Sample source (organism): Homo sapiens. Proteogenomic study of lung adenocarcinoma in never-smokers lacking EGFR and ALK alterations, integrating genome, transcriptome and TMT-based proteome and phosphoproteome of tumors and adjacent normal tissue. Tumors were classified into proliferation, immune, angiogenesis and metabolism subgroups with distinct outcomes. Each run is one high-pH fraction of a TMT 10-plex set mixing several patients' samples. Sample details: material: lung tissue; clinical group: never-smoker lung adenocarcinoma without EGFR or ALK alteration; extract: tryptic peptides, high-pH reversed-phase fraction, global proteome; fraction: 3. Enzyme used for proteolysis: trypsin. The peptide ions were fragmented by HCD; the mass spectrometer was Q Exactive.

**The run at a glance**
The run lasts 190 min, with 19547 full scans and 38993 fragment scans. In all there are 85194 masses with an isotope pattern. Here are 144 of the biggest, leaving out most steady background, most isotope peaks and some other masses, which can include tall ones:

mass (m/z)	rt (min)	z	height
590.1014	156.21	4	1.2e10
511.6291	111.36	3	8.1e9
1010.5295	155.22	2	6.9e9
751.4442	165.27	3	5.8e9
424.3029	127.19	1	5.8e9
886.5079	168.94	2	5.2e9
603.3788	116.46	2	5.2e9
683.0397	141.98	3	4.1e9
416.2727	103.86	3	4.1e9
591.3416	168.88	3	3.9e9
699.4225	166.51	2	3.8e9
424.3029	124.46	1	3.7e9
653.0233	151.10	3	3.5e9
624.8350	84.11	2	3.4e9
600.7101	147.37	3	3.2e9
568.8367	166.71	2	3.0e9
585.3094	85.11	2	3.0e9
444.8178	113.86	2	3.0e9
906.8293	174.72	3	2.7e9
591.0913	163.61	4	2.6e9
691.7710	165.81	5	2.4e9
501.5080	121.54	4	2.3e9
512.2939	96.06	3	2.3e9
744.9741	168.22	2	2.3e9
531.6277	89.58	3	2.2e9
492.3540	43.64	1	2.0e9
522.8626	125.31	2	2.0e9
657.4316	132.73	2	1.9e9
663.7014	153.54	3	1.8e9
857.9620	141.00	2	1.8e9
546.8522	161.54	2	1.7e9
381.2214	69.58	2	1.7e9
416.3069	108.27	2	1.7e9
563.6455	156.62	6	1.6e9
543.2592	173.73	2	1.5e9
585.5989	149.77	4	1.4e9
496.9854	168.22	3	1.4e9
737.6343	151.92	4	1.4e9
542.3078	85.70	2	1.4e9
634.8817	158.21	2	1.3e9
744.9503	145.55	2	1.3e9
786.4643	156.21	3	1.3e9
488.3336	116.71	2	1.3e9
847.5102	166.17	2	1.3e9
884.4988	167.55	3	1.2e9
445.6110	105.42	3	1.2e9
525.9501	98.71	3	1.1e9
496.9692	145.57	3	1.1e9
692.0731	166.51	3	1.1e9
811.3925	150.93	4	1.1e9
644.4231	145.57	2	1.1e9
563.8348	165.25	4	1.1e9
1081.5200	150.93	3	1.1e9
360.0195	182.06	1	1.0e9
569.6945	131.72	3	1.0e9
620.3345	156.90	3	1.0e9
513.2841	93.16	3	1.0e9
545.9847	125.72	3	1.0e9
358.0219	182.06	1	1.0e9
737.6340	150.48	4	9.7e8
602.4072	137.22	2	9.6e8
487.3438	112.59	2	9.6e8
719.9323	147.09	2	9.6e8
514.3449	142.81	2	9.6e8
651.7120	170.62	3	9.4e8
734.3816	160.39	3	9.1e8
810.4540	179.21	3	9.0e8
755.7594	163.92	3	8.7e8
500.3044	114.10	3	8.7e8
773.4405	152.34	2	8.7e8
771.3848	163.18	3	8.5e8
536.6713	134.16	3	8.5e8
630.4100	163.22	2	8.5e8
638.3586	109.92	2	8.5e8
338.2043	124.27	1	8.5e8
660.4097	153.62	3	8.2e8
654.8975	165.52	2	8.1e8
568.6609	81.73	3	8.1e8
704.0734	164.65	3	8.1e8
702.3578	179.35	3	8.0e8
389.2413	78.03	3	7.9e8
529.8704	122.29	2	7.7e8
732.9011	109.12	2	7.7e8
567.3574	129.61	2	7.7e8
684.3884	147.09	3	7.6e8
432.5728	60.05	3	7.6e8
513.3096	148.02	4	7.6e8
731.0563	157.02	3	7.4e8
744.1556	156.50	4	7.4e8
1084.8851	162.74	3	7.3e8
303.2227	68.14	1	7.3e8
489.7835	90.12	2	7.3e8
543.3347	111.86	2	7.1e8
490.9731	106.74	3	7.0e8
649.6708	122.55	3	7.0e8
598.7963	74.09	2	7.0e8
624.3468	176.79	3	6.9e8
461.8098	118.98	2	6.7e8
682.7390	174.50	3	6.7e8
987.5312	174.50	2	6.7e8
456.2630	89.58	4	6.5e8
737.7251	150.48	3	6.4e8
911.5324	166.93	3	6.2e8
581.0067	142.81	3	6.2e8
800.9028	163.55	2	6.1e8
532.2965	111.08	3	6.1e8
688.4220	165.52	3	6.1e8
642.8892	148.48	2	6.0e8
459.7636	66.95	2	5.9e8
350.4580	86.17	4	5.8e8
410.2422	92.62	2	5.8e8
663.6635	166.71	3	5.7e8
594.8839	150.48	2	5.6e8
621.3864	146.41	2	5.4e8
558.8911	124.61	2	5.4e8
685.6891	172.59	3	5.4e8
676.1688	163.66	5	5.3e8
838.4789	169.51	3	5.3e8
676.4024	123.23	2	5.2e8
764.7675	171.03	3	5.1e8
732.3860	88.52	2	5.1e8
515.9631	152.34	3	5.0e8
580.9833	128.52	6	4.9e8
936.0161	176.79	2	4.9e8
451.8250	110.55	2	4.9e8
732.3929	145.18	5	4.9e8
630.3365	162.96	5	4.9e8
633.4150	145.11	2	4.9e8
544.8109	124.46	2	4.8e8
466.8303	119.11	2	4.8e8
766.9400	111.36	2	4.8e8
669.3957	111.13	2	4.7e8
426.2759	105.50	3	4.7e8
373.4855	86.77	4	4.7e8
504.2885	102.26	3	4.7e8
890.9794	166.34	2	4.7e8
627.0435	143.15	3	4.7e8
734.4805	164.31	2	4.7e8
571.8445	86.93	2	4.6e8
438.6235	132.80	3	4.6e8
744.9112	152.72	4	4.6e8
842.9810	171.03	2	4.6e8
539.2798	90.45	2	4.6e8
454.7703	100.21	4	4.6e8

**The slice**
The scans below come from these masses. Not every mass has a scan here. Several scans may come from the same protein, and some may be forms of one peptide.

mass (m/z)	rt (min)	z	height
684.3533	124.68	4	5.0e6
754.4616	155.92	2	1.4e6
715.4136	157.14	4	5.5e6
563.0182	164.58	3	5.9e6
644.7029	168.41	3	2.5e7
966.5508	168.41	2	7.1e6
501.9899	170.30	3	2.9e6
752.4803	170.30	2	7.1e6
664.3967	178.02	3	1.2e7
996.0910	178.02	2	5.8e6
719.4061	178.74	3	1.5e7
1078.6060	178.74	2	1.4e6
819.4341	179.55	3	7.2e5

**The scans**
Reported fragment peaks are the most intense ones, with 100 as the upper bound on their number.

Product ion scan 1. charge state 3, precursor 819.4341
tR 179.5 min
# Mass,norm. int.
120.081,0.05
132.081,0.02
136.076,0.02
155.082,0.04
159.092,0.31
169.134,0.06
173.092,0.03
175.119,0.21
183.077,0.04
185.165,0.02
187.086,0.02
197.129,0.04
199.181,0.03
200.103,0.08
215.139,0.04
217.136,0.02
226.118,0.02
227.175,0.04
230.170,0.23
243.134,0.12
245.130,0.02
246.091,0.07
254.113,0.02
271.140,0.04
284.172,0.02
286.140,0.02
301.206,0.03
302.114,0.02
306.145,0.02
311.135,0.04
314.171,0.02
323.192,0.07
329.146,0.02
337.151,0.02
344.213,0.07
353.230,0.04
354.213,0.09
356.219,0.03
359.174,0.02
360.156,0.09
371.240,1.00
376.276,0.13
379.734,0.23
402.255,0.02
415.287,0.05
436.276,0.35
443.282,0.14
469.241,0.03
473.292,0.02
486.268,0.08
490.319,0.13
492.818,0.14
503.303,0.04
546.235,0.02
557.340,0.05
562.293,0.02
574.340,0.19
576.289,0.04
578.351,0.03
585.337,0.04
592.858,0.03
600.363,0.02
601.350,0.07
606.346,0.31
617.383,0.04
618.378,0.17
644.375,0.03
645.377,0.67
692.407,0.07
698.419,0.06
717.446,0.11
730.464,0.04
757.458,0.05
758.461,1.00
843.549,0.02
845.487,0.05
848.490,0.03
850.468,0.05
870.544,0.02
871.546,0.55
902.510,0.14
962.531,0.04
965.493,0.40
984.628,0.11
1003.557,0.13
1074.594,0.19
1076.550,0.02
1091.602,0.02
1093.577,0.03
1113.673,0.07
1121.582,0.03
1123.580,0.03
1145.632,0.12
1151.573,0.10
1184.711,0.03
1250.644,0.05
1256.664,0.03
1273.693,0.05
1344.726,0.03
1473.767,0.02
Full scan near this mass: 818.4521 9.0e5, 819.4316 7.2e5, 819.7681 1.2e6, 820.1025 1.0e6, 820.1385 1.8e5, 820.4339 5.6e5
Assigned peaks: 376.276 y1 +K[TMT6plex] | 490.319 y2 +N | 618.378 y3 +Q | 717.446 y4 +V | 848.490 y5 +M | 962.531 y6 +N | 1093.577 y7 +M | 344.213 b1 +[TMT6plex]-N | 443.282 b2 +V | 606.346 b3 +Y | 850.468 b5 +PF | 965.493 b6 +D | 1151.573 b7 +W | 1250.644 b8 +V | 473.292 y2-17 | 600.363 y3-18 | 601.350 y3-17 | 1076.550 y7-17 | 415.287 a2 | 578.351 a3 | 1123.580 a7 | 359.174 internal IMN | 360.156 internal PFD | 546.235 internal PFDW | 120.081 Imm-F | 136.076 Imm-Y | 159.092 Imm-W | 230.170 intact tag
Sequence: [TMT6plex]-NVYPFDWVIMNMVQNK[TMT6plex]
P(correct): 0.99
From: Dedicator of cytokinesis protein 1 (DOCK1, Q14185)

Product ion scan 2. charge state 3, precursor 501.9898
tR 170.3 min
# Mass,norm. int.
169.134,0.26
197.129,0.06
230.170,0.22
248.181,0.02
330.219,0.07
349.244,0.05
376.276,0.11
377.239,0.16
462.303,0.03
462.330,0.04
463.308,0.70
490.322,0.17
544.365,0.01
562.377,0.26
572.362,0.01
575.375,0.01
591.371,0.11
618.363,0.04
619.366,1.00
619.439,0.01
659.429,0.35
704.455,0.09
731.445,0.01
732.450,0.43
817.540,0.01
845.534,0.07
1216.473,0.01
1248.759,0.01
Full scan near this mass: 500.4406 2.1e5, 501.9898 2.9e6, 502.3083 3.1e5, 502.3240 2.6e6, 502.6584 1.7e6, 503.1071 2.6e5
Assigned peaks: 376.276 y1 +K[TMT6plex] | 463.308 y2 +S | 562.377 y3 +V | 659.429 y4 +P | 330.219 y4^2 | 377.239 b1 +[TMT6plex]-F | 490.322 b2 +L | 619.366 b3 +E | 732.450 b4 +L | 845.534 b5 +L | 544.365 y3-18 | 349.244 a1 | 462.330 a2 | 591.371 a3 | 704.455 a4 | 817.540 a5 | 169.134 internal PV-28 | 197.129 internal PV | 230.170 intact tag
Sequence: [TMT6plex]-FLELLPVSK[TMT6plex]
P(correct): 0.99
From: Mediator of RNA polymerase II transcription subunit 23 (MED23, Q9ULK4)

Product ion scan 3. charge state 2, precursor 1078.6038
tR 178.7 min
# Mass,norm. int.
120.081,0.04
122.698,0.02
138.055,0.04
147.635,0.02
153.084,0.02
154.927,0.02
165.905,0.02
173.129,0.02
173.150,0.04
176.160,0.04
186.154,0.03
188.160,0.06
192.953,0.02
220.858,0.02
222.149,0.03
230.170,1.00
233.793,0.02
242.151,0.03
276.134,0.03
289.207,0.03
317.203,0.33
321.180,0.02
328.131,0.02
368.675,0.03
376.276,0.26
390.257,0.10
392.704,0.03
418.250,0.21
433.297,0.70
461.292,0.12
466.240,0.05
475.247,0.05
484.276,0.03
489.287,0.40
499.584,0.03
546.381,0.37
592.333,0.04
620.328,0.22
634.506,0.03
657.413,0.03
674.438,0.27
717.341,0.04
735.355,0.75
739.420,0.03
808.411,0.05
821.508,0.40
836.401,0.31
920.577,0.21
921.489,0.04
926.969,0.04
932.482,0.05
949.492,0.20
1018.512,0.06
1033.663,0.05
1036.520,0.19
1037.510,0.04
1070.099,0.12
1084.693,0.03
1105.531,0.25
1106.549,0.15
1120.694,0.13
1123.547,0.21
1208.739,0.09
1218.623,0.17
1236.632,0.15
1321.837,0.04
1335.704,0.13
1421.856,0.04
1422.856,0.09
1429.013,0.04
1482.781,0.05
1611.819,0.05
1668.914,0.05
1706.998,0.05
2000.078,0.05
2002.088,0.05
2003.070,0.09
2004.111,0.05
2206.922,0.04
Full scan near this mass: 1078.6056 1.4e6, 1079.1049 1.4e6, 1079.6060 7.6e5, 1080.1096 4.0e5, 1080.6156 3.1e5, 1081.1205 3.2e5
Assigned peaks: 376.276 y1 +K[TMT6plex] | 433.297 y2 +G | 546.381 y3 +L | 674.438 y4 +Q | 821.508 y5 +F | 920.577 y6 +V | 1033.663 y7 +L | 1120.694 y8 +S | 1421.856 y11 +TLS | 317.203 b1 +[TMT6plex]-S | 418.250 b2 +T | 489.287 b3 +A | 620.328 b4 +M | 735.355 b5 +D | 836.401 b6 +T | 949.492 b7 +L | 1036.520 b8 +S | 1123.547 b9 +S | 1236.632 b10 +L | 1335.704 b11 +V | 1482.781 b12 +F | 657.413 y4-17 | 717.341 b5-18 | 1018.512 b8-18 | 1105.531 b9-18 | 1218.623 b10-18 | 289.207 a1 | 390.257 a2 | 461.292 a3 | 592.333 a4 | 808.411 a6 | 921.489 a7 | 1070.099 p-17^2 | 242.151 internal QL | 276.134 internal FQ | 120.081 Imm-F | 230.170 intact tag
Sequence: [TMT6plex]-STAMDTLSSLVFQLGK[TMT6plex]
P(correct): 0.99
From: Serine/threonine-protein kinase mTOR (MTOR, P42345)

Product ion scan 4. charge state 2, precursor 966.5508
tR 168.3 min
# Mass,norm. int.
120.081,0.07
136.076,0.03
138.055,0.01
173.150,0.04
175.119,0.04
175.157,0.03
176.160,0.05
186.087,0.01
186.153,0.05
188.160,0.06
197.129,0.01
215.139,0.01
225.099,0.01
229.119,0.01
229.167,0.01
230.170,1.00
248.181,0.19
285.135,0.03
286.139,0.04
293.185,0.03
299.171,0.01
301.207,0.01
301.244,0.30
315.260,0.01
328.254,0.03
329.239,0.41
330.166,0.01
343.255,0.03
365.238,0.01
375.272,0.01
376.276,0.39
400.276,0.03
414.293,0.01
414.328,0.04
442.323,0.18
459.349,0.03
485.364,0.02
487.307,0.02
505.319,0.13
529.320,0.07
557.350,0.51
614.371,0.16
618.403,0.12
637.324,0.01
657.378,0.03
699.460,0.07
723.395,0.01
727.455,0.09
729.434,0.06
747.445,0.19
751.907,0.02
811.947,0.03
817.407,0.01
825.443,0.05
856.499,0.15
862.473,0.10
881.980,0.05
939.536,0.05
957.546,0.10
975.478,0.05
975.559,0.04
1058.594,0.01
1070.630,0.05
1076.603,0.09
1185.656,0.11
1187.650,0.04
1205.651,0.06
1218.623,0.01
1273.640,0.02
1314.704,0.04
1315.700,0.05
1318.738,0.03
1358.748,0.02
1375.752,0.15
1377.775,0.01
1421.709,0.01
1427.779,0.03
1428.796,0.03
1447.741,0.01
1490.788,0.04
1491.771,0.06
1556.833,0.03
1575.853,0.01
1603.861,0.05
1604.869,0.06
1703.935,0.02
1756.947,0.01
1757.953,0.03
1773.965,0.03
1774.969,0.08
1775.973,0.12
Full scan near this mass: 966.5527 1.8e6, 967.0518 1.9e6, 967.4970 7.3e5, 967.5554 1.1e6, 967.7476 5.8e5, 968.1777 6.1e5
Assigned peaks: 376.276 y1 +K[TMT6plex] | 505.319 y2 +E | 618.403 y3 +L | 747.445 y4 +E | 862.473 y5 +D | 975.559 y6 +L | 1076.603 y7 +T | 1205.651 y8 +E | 1318.738 y9 +L | 1375.752 y10 +G | 1490.788 y11 +D | 1603.861 y12 +I | 329.239 b1 +[TMT6plex]-V | 442.323 b2 +I | 557.350 b3 +D | 614.371 b4 +G | 727.455 b5 +L | 856.499 b6 +E | 957.546 b7 +T | 1070.630 b8 +L | 1185.656 b9 +D | 1314.704 b10 +E | 1427.779 b11 +L | 1556.833 b12 +E | 487.307 y2-18 | 729.434 y4-18 | 1058.594 y7-18 | 939.536 b7-18 | 301.244 a1 | 414.328 a2 | 699.460 a5 | 197.129 internal TL-18 | 215.139 internal TL | 229.119 internal ID | 286.139 internal IDG | 330.166 internal TLD | 230.170 intact tag | 1315.700 b10 13C | 1604.869 y12 13C
Sequence: [TMT6plex]-VIDGLETLDELEK[TMT6plex]
P(correct): 0.99
From: Peptidyl-prolyl cis-trans isomerase-like 3 (PPIL3, Q9H2H8)

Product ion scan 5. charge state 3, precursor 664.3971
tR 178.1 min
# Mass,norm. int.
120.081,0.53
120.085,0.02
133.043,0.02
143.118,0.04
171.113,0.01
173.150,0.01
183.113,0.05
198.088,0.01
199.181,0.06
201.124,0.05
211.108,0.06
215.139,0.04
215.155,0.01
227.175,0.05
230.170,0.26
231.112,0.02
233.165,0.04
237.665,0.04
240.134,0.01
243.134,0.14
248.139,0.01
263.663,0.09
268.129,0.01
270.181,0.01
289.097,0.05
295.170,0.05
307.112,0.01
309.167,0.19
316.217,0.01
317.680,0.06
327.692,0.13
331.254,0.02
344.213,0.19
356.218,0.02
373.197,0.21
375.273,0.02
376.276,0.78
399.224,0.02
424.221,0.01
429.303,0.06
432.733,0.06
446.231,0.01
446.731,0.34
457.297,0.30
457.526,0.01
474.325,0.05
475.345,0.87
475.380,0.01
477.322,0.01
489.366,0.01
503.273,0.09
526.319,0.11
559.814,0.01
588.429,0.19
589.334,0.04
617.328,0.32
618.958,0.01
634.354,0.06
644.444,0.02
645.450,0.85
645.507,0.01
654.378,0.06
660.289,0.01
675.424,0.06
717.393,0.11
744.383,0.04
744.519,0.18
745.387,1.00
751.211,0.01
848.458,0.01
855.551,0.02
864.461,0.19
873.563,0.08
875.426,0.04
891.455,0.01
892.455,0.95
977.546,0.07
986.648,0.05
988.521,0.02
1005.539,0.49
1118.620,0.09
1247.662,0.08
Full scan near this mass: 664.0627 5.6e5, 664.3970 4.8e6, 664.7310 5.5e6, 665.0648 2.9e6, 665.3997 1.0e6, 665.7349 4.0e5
Assigned peaks: 376.276 y1 +K[TMT6plex] | 475.345 y2 +V | 588.429 y3 +I | 645.450 y4 +G | 744.519 y5 +V | 873.563 y6 +E | 986.648 y7 +L | 344.213 b1 +[TMT6plex]-N | 457.297 b2 +I | 617.328 b3 +C[Carbamidomethyl] | 745.387 b4 +Q | 892.455 b5 +F | 1005.539 b6 +L | 1118.620 b7 +L | 1247.662 b8 +E | 855.551 y6-18 | 875.426 b5-17 | 988.521 b6-17 | 316.217 a1 | 429.303 a2 | 589.334 a3 | 717.393 a4 | 864.461 a5 | 977.546 a6 | 143.118 internal GI-28 | 171.113 internal GI | 199.181 internal LL-28 | 215.139 internal LE-28 | 227.175 internal LL | 243.134 internal LE | 270.181 internal VGI | 289.097 internal C[Carbamidomethyl]Q | 356.218 internal LLE | 399.224 internal LEVG | 120.081 Imm-F | 133.043 Imm-C(cam) | 230.170 intact tag
Sequence: [TMT6plex]-NIC[Carbamidomethyl]QFLLEVGIVK[TMT6plex]
P(correct): 0.99
From: Eukaryotic translation initiation factor 1b (EIF1B, O60739)

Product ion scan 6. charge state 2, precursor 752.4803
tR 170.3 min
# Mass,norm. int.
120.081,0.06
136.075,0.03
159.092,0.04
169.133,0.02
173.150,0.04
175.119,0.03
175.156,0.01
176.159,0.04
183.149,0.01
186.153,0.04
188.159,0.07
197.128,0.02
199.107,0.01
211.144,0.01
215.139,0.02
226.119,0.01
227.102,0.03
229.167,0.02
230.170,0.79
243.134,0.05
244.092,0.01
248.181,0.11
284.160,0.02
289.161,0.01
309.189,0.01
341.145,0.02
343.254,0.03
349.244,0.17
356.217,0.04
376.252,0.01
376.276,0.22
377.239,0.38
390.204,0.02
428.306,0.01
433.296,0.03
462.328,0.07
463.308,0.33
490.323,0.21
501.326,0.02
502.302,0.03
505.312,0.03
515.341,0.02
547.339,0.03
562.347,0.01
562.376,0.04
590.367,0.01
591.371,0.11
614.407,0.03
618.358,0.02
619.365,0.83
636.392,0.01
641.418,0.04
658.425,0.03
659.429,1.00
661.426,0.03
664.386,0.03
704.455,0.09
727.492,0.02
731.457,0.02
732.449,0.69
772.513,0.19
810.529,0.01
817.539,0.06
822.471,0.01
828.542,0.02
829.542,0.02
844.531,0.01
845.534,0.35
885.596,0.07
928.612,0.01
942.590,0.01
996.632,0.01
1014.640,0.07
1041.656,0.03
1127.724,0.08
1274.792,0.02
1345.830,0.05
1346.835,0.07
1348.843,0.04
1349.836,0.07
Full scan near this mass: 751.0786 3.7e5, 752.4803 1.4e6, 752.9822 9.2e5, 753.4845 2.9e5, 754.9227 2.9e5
Same neutral mass as scan 2, at another charge and at about the same time. Recurring here: scan 2's b2, b3, b4, b5, y1, y2, y3 and y4.
Assigned peaks: 376.276 y1 +K[TMT6plex] | 463.308 y2 +S | 562.376 y3 +V | 659.429 y4 +P | 772.513 y5 +L | 885.596 y6 +L | 1014.640 y7 +E | 1127.724 y8 +L | 377.239 b1 +[TMT6plex]-F | 490.323 b2 +L | 619.365 b3 +E | 732.449 b4 +L | 845.534 b5 +L | 942.590 b6 +P | 1041.656 b7 +V | 641.418 y4-18 | 996.632 y7-18 | 349.244 a1 | 462.328 a2 | 591.371 a3 | 704.455 a4 | 817.539 a5 | 169.133 internal PV-28 | 183.149 internal LP-28 | 197.128 internal PV | 211.144 internal LP | 215.139 internal LE-28 | 243.134 internal LE | 284.160 internal PVS | 356.217 internal LEL | 120.081 Imm-F | 230.170 intact tag
Sequence: [TMT6plex]-FLELLPVSK[TMT6plex]
P(correct): 0.99
From: Mediator of RNA polymerase II transcription subunit 23 (MED23, Q9ULK4)
Probably mixed in: [TMT6plex]-VVSVLTVVHQDWLNGK[TMT6plex] [z=3] - 428.306 b2 | 433.296 y2 | 515.341 b3 | 547.339 y3 | 614.407 b4 | 727.492 b5 | 828.542 b6

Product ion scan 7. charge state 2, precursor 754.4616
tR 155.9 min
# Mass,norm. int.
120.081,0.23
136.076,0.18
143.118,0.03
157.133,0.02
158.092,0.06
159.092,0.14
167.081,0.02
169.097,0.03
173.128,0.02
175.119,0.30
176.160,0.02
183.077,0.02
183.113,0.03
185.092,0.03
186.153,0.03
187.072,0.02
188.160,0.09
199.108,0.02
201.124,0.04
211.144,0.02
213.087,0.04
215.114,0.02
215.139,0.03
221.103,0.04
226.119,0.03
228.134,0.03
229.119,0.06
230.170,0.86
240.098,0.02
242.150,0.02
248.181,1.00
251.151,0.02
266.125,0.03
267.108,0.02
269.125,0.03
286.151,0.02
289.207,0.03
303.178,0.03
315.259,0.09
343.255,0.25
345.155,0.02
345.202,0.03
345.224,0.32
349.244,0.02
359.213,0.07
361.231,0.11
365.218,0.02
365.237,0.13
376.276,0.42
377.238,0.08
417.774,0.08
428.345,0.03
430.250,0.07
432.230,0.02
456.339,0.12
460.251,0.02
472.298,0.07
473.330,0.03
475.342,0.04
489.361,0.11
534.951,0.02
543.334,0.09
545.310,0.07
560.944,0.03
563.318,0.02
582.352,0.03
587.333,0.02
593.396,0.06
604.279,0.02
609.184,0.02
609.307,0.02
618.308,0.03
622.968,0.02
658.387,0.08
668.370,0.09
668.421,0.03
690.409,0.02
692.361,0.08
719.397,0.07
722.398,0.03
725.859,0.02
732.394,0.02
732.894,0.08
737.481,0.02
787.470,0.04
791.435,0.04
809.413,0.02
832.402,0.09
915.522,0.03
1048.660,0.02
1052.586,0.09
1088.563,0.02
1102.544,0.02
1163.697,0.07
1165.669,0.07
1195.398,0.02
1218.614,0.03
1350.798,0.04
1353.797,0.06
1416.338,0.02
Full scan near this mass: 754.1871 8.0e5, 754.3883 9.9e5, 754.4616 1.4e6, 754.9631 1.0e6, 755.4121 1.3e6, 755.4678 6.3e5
Assigned peaks: 175.119 y1 +R | 345.224 y3 +IG | 460.251 y4 +D | 787.470 y7 +LLT | 915.522 y8 +Q | 1052.586 y9 +H | 1165.669 y10 +I | 343.255 b1 +[TMT6plex]-L | 456.339 b2 +I | 593.396 b3 +H | 417.774 b5^2 +QL | 1163.697 b8 +LTD | 582.352 b8^2 | 158.092 y1-17 | 215.114 y2-17 | 315.259 a1 | 428.345 a2 | 230.170 intact tag
Sequence: [TMT6plex]-LIHQLLTDIGR
P(correct): 0.99
From: Serine/threonine-protein kinase mTOR (MTOR, P42345)

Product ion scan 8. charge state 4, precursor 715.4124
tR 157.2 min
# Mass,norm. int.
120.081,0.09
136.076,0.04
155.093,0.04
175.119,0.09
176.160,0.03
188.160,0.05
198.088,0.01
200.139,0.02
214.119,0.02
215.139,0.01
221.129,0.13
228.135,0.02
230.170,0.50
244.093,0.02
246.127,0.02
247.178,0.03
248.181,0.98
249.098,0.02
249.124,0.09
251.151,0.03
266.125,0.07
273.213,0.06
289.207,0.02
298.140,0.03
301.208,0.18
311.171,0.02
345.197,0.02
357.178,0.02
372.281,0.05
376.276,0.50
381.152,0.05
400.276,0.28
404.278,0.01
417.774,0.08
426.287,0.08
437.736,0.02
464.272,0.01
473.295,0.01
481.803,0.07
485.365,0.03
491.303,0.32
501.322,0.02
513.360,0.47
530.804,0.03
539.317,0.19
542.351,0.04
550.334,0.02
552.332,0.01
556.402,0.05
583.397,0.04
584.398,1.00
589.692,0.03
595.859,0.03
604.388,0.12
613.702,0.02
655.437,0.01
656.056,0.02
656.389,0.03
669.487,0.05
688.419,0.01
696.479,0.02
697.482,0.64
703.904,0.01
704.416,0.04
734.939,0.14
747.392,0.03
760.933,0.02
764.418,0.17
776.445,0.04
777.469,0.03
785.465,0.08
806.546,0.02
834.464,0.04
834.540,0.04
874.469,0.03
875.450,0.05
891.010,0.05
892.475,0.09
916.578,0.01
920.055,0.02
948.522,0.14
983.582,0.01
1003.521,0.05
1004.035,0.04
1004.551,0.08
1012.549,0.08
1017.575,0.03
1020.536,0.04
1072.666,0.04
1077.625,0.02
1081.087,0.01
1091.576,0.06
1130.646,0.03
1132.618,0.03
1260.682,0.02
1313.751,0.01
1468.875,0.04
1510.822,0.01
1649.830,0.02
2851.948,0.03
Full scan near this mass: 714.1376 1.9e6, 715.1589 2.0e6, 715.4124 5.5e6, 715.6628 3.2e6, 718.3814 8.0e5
Assigned peaks: 175.119 y1 +R | 301.208 b1 +[TMT6plex]-A | 400.276 b2 +V | 513.360 b3 +L | 584.398 b4 +A | 697.482 b5 +L | 834.540 b6 +H | 417.774 b6^2 | 481.803 b7^2 +Q | 1077.625 b8 +D | 539.317 b8^2 | 595.859 b9^2 +L | 473.295 b7-17^2 | 530.804 b8-17^2 | 703.904 b11-18^2 | 760.933 b12-17^2 | 1004.035 b16-18^2 | 273.213 a1 | 372.281 a2 | 485.365 a3 | 556.402 a4 | 669.487 a5 | 806.546 a6 | 357.178 internal QDL | 381.152 internal HQD | 120.081 Imm-F | 230.170 intact tag
Sequence: [TMT6plex]-AVLALHQDLFSLAQQC[Carbamidomethyl]IDK[TMT6plex]AR picked at isotope +3
P(correct): 0.85
Lower-ranked matches: anything else, probability 0.15
From: Serine/threonine-protein kinase mTOR (MTOR, P42345)

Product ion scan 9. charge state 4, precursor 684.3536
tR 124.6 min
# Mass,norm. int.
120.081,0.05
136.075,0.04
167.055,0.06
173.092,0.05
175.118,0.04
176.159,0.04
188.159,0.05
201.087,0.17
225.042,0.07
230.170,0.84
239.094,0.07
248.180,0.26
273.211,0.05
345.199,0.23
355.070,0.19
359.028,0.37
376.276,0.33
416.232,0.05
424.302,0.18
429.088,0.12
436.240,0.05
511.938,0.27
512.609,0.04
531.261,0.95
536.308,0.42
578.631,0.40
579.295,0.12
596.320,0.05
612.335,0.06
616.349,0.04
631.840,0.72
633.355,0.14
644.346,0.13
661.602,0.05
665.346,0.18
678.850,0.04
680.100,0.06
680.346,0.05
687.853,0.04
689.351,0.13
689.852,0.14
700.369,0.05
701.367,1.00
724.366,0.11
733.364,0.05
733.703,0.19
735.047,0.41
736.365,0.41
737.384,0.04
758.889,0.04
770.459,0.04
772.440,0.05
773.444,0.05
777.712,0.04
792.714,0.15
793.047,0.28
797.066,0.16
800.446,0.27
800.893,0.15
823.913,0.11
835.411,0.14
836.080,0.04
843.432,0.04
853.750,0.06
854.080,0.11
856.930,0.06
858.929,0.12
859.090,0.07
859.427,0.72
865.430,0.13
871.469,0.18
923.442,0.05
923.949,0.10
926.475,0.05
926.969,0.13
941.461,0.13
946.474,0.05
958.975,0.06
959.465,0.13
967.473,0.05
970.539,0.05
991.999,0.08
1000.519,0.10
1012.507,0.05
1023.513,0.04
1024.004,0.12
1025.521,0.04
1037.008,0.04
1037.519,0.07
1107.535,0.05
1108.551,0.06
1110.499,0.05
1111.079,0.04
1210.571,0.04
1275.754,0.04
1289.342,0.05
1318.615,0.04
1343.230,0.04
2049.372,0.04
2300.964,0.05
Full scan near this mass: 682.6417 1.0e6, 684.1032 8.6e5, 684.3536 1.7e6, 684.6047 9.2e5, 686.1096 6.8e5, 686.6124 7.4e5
Assigned peaks: 376.276 y1 +K[TMT6plex] | 536.308 y2 +C[Carbamidomethyl] | 665.346 y3 +E | 865.430 y5 +EA | 596.320 y8^2 +GIR | 631.840 y9^2 +A | 689.351 y10^2 +D | 511.938 y11^3 +R | 578.631 y13^3 +AE | 967.473 y15^2 +AE | 735.047 y18^3 +IGV | 797.066 y20^3 +AD | 345.199 b1 +[TMT6plex]-D | 416.232 b2 +A | 531.261 b3 +D | 644.346 b4 +I | 701.367 b5 +G | 800.446 b6 +V | 871.469 b7 +A | 1000.519 b8 +E | 678.850 b11^2 +AER | 736.365 b12^2 +D | 856.930 b15^2 +AGI | 733.364 b19^3 | 680.346 y10-18^2 | 758.889 y11-17^2 | 858.929 y13-17^2 | 923.442 y14-17^2 | 958.975 y15-17^2 | 1037.008 y17-17^2 | 926.475 b16-17^2 | 616.349 a4 | 772.440 a6 | 173.092 internal AE-28 | 201.087 internal AE | 230.170 intact tag | 689.852 y10^2 13C | 733.703 b19^3 13C | 773.444 a6 13C | 859.427 y13-17^2 13C | 923.949 y14-17^2 13C | 926.969 b16-17^2 13C
Sequence: [TMT6plex]-DADIGVAEAERDAGIREAEC[Carbamidomethyl]K[TMT6plex] picked at isotope +1
P(correct): 0.99
From: Flotillin-2 (FLOT2, Q14254)

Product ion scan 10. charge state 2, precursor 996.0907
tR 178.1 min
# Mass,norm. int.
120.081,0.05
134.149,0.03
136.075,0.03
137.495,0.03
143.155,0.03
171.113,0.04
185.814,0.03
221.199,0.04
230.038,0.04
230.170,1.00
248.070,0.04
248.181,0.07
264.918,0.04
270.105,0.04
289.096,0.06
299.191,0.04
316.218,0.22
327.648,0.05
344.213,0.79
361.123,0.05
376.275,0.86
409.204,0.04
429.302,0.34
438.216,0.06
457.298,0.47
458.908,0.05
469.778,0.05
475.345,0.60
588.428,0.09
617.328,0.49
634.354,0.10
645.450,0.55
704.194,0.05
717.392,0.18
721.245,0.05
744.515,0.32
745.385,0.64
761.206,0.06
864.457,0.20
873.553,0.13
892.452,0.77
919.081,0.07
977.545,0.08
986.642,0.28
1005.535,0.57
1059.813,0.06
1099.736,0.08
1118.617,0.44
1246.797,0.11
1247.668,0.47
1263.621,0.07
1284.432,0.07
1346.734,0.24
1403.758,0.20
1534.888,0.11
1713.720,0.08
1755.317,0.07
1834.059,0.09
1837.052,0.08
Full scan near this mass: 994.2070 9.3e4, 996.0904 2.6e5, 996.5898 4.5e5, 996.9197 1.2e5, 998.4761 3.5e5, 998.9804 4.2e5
The same neutral mass as scan 5, at another charge and at about the same time. Recurring here: scan 5's b8, y1, y2, y3, y4, y5, y6 and y7.
Assigned peaks: 376.275 y1 +K[TMT6plex] | 475.345 y2 +V | 588.428 y3 +I | 645.450 y4 +G | 744.515 y5 +V | 873.553 y6 +E | 986.642 y7 +L | 1099.736 y8 +L | 1246.797 y9 +F | 1534.888 y11 +C[Carbamidomethyl]Q | 344.213 b1 +[TMT6plex]-N | 457.298 b2 +I | 617.328 b3 +C[Carbamidomethyl] | 745.385 b4 +Q | 892.452 b5 +F | 1005.535 b6 +L | 1118.617 b7 +L | 1247.668 b8 +E | 1346.734 b9 +V | 1403.758 b10 +G | 316.218 a1 | 429.302 a2 | 717.392 a4 | 864.457 a5 | 977.545 a6 | 171.113 internal GI | 289.096 internal C[Carbamidomethyl]Q | 120.081 Imm-F | 230.170 intact tag
Sequence: [TMT6plex]-NIC[Carbamidomethyl]QFLLEVGIVK[TMT6plex]
P(correct): 0.99
From: Eukaryotic translation initiation factor 1b (EIF1B, O60739)

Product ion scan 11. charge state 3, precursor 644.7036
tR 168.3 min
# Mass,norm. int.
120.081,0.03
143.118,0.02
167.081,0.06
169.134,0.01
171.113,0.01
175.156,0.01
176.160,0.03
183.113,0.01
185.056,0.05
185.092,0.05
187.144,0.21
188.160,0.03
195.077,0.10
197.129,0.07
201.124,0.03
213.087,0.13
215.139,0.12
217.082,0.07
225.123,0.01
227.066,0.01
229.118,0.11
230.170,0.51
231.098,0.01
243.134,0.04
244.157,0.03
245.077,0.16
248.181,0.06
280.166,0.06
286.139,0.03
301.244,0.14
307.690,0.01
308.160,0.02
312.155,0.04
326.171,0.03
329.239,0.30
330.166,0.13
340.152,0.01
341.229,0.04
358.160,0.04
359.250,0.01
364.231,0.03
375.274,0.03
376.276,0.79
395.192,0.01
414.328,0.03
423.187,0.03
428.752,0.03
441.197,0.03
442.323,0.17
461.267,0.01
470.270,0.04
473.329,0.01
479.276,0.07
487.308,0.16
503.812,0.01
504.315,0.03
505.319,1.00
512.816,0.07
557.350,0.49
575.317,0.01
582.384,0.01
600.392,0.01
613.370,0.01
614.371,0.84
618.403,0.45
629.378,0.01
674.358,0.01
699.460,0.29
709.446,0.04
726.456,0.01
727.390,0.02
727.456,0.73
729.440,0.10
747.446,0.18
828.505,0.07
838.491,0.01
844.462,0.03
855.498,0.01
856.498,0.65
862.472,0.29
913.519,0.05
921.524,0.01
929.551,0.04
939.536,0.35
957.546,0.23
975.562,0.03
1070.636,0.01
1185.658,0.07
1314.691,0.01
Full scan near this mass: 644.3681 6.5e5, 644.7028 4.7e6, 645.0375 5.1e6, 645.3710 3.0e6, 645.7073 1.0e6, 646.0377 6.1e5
The same neutral mass as scan 4, in a different charge state and at about the same time. Recurring here: that scan's b9, b10, y1, y2, y3, y4, y5 and y6.
Assigned peaks: 376.276 y1 +K[TMT6plex] | 505.319 y2 +E | 618.403 y3 +L | 747.446 y4 +E | 862.472 y5 +D | 975.562 y6 +L | 329.239 b1 +[TMT6plex]-V | 442.323 b2 +I | 557.350 b3 +D | 614.371 b4 +G | 727.456 b5 +L | 856.498 b6 +E | 957.546 b7 +T | 1070.636 b8 +L | 1185.658 b9 +D | 1314.691 b10 +E | 359.250 y1-17 | 487.308 y2-18 | 244.157 y2-18^2 | 600.392 y3-18 | 729.440 y4-18 | 844.462 y5-18 | 479.276 y6-18^2 | 709.446 b5-18 | 838.491 b6-18 | 939.536 b7-18 | 301.244 a1 | 414.328 a2 | 699.460 a5 | 828.505 a6 | 929.551 a7 | 143.118 internal GL-28 | 171.113 internal GL | 187.144 internal TL-28 | 197.129 internal TL-18 | 201.124 internal ID-28 | 213.087 internal ET-18 | 215.139 internal TL | 217.082 internal DE-28 | 225.123 internal LE-18 | 227.066 internal DE-18 | 229.118 internal ID | 231.098 internal ET | 243.134 internal LE | 245.077 internal DE | 286.139 internal IDG | 312.155 internal TLD-18 | 330.166 internal TLD | 340.152 internal LDE-18 | 358.160 internal LDE | 230.170 intact tag
Sequence: [TMT6plex]-VIDGLETLDELEK[TMT6plex]
P(correct): 0.99
From: Peptidyl-prolyl cis-trans isomerase-like 3 (PPIL3, Q9H2H8)

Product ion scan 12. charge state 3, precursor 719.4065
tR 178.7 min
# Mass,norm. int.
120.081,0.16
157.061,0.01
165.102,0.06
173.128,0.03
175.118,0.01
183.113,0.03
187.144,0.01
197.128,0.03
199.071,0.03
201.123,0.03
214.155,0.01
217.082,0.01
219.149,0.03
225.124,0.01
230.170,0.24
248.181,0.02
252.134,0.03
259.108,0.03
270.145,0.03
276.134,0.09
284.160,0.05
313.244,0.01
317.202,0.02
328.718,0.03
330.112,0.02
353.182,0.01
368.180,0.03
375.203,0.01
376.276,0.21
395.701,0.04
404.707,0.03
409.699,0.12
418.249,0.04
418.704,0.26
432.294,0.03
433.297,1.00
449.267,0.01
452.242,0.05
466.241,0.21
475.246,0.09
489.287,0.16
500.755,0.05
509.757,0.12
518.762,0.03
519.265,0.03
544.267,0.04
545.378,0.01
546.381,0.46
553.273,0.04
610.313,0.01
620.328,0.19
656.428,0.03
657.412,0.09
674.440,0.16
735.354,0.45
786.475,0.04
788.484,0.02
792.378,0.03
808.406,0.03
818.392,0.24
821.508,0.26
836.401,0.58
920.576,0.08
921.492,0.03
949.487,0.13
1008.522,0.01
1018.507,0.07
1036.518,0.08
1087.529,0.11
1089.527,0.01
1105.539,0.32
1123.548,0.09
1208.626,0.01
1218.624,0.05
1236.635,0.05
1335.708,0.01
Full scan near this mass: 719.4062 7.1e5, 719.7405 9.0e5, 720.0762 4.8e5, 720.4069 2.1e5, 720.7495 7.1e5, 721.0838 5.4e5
Same neutral mass as scan 3, at another charge and at about the same time. Shared peaks include scan 3's b10, b11, y1, y2, y3, y4, y5 and y6.
Assigned peaks: 376.276 y1 +K[TMT6plex] | 433.297 y2 +G | 546.381 y3 +L | 674.440 y4 +Q | 821.508 y5 +F | 920.576 y6 +V | 317.202 b1 +[TMT6plex]-S | 418.249 b2 +T | 489.287 b3 +A | 620.328 b4 +M | 735.354 b5 +D | 836.401 b6 +T | 949.487 b7 +L | 1036.518 b8 +S | 1123.548 b9 +S | 1236.635 b10 +L | 1335.708 b11 +V | 656.428 y4-18 | 657.412 y4-17 | 818.392 b6-18 | 1018.507 b8-18 | 1105.539 b9-18 | 1218.624 b10-18 | 808.406 a6 | 921.492 a7 | 1008.522 a8 | 173.128 internal LS-28 | 183.113 internal LS-18 | 199.071 internal DT-18 | 201.123 internal LS | 217.082 internal DT | 276.134 internal FQ | 375.203 internal VFQ | 120.081 Imm-F | 230.170 intact tag
Sequence: [TMT6plex]-STAMDTLSSLVFQLGK[TMT6plex]
P(correct): 0.99
From: Serine/threonine-protein kinase mTOR (MTOR, P42345)

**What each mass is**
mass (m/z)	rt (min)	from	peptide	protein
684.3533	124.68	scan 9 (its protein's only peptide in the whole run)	[TMT6plex]-DADIGVAEAERDAGIREAEC[Carbamidomethyl]K[TMT6plex] picked at isotope +1	FLOT2 (rests on one peptide)
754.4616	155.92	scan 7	[TMT6plex]-LIHQLLTDIGR	MTOR
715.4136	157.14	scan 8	[TMT6plex]-AVLALHQDLFSLAQQC[Carbamidomethyl]IDK[TMT6plex]AR picked at isotope +3	MTOR
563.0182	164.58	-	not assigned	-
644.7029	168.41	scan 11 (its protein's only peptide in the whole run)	[TMT6plex]-VIDGLETLDELEK[TMT6plex]	PPIL3 (rests on one peptide)
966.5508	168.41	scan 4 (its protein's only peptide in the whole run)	[TMT6plex]-VIDGLETLDELEK[TMT6plex]	PPIL3 (rests on one peptide)
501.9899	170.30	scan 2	[TMT6plex]-FLELLPVSK[TMT6plex]	MED23
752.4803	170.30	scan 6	[TMT6plex]-FLELLPVSK[TMT6plex]	MED23
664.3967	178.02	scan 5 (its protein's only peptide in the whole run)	[TMT6plex]-NIC[Carbamidomethyl]QFLLEVGIVK[TMT6plex]	EIF1B (rests on one peptide)
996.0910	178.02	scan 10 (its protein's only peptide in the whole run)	[TMT6plex]-NIC[Carbamidomethyl]QFLLEVGIVK[TMT6plex]	EIF1B (rests on one peptide)
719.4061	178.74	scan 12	[TMT6plex]-STAMDTLSSLVFQLGK[TMT6plex]	MTOR
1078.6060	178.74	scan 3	[TMT6plex]-STAMDTLSSLVFQLGK[TMT6plex]	MTOR
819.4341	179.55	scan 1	[TMT6plex]-NVYPFDWVIMNMVQNK[TMT6plex]	DOCK1

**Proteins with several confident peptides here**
- Scans 3, 7, 8 and 12: 3 peptides of Serine/threonine-protein kinase mTOR (MTOR, P42345). These scans cover residues 1171-1186, 1548-1568 and 1956-1966 of its 2549 residues.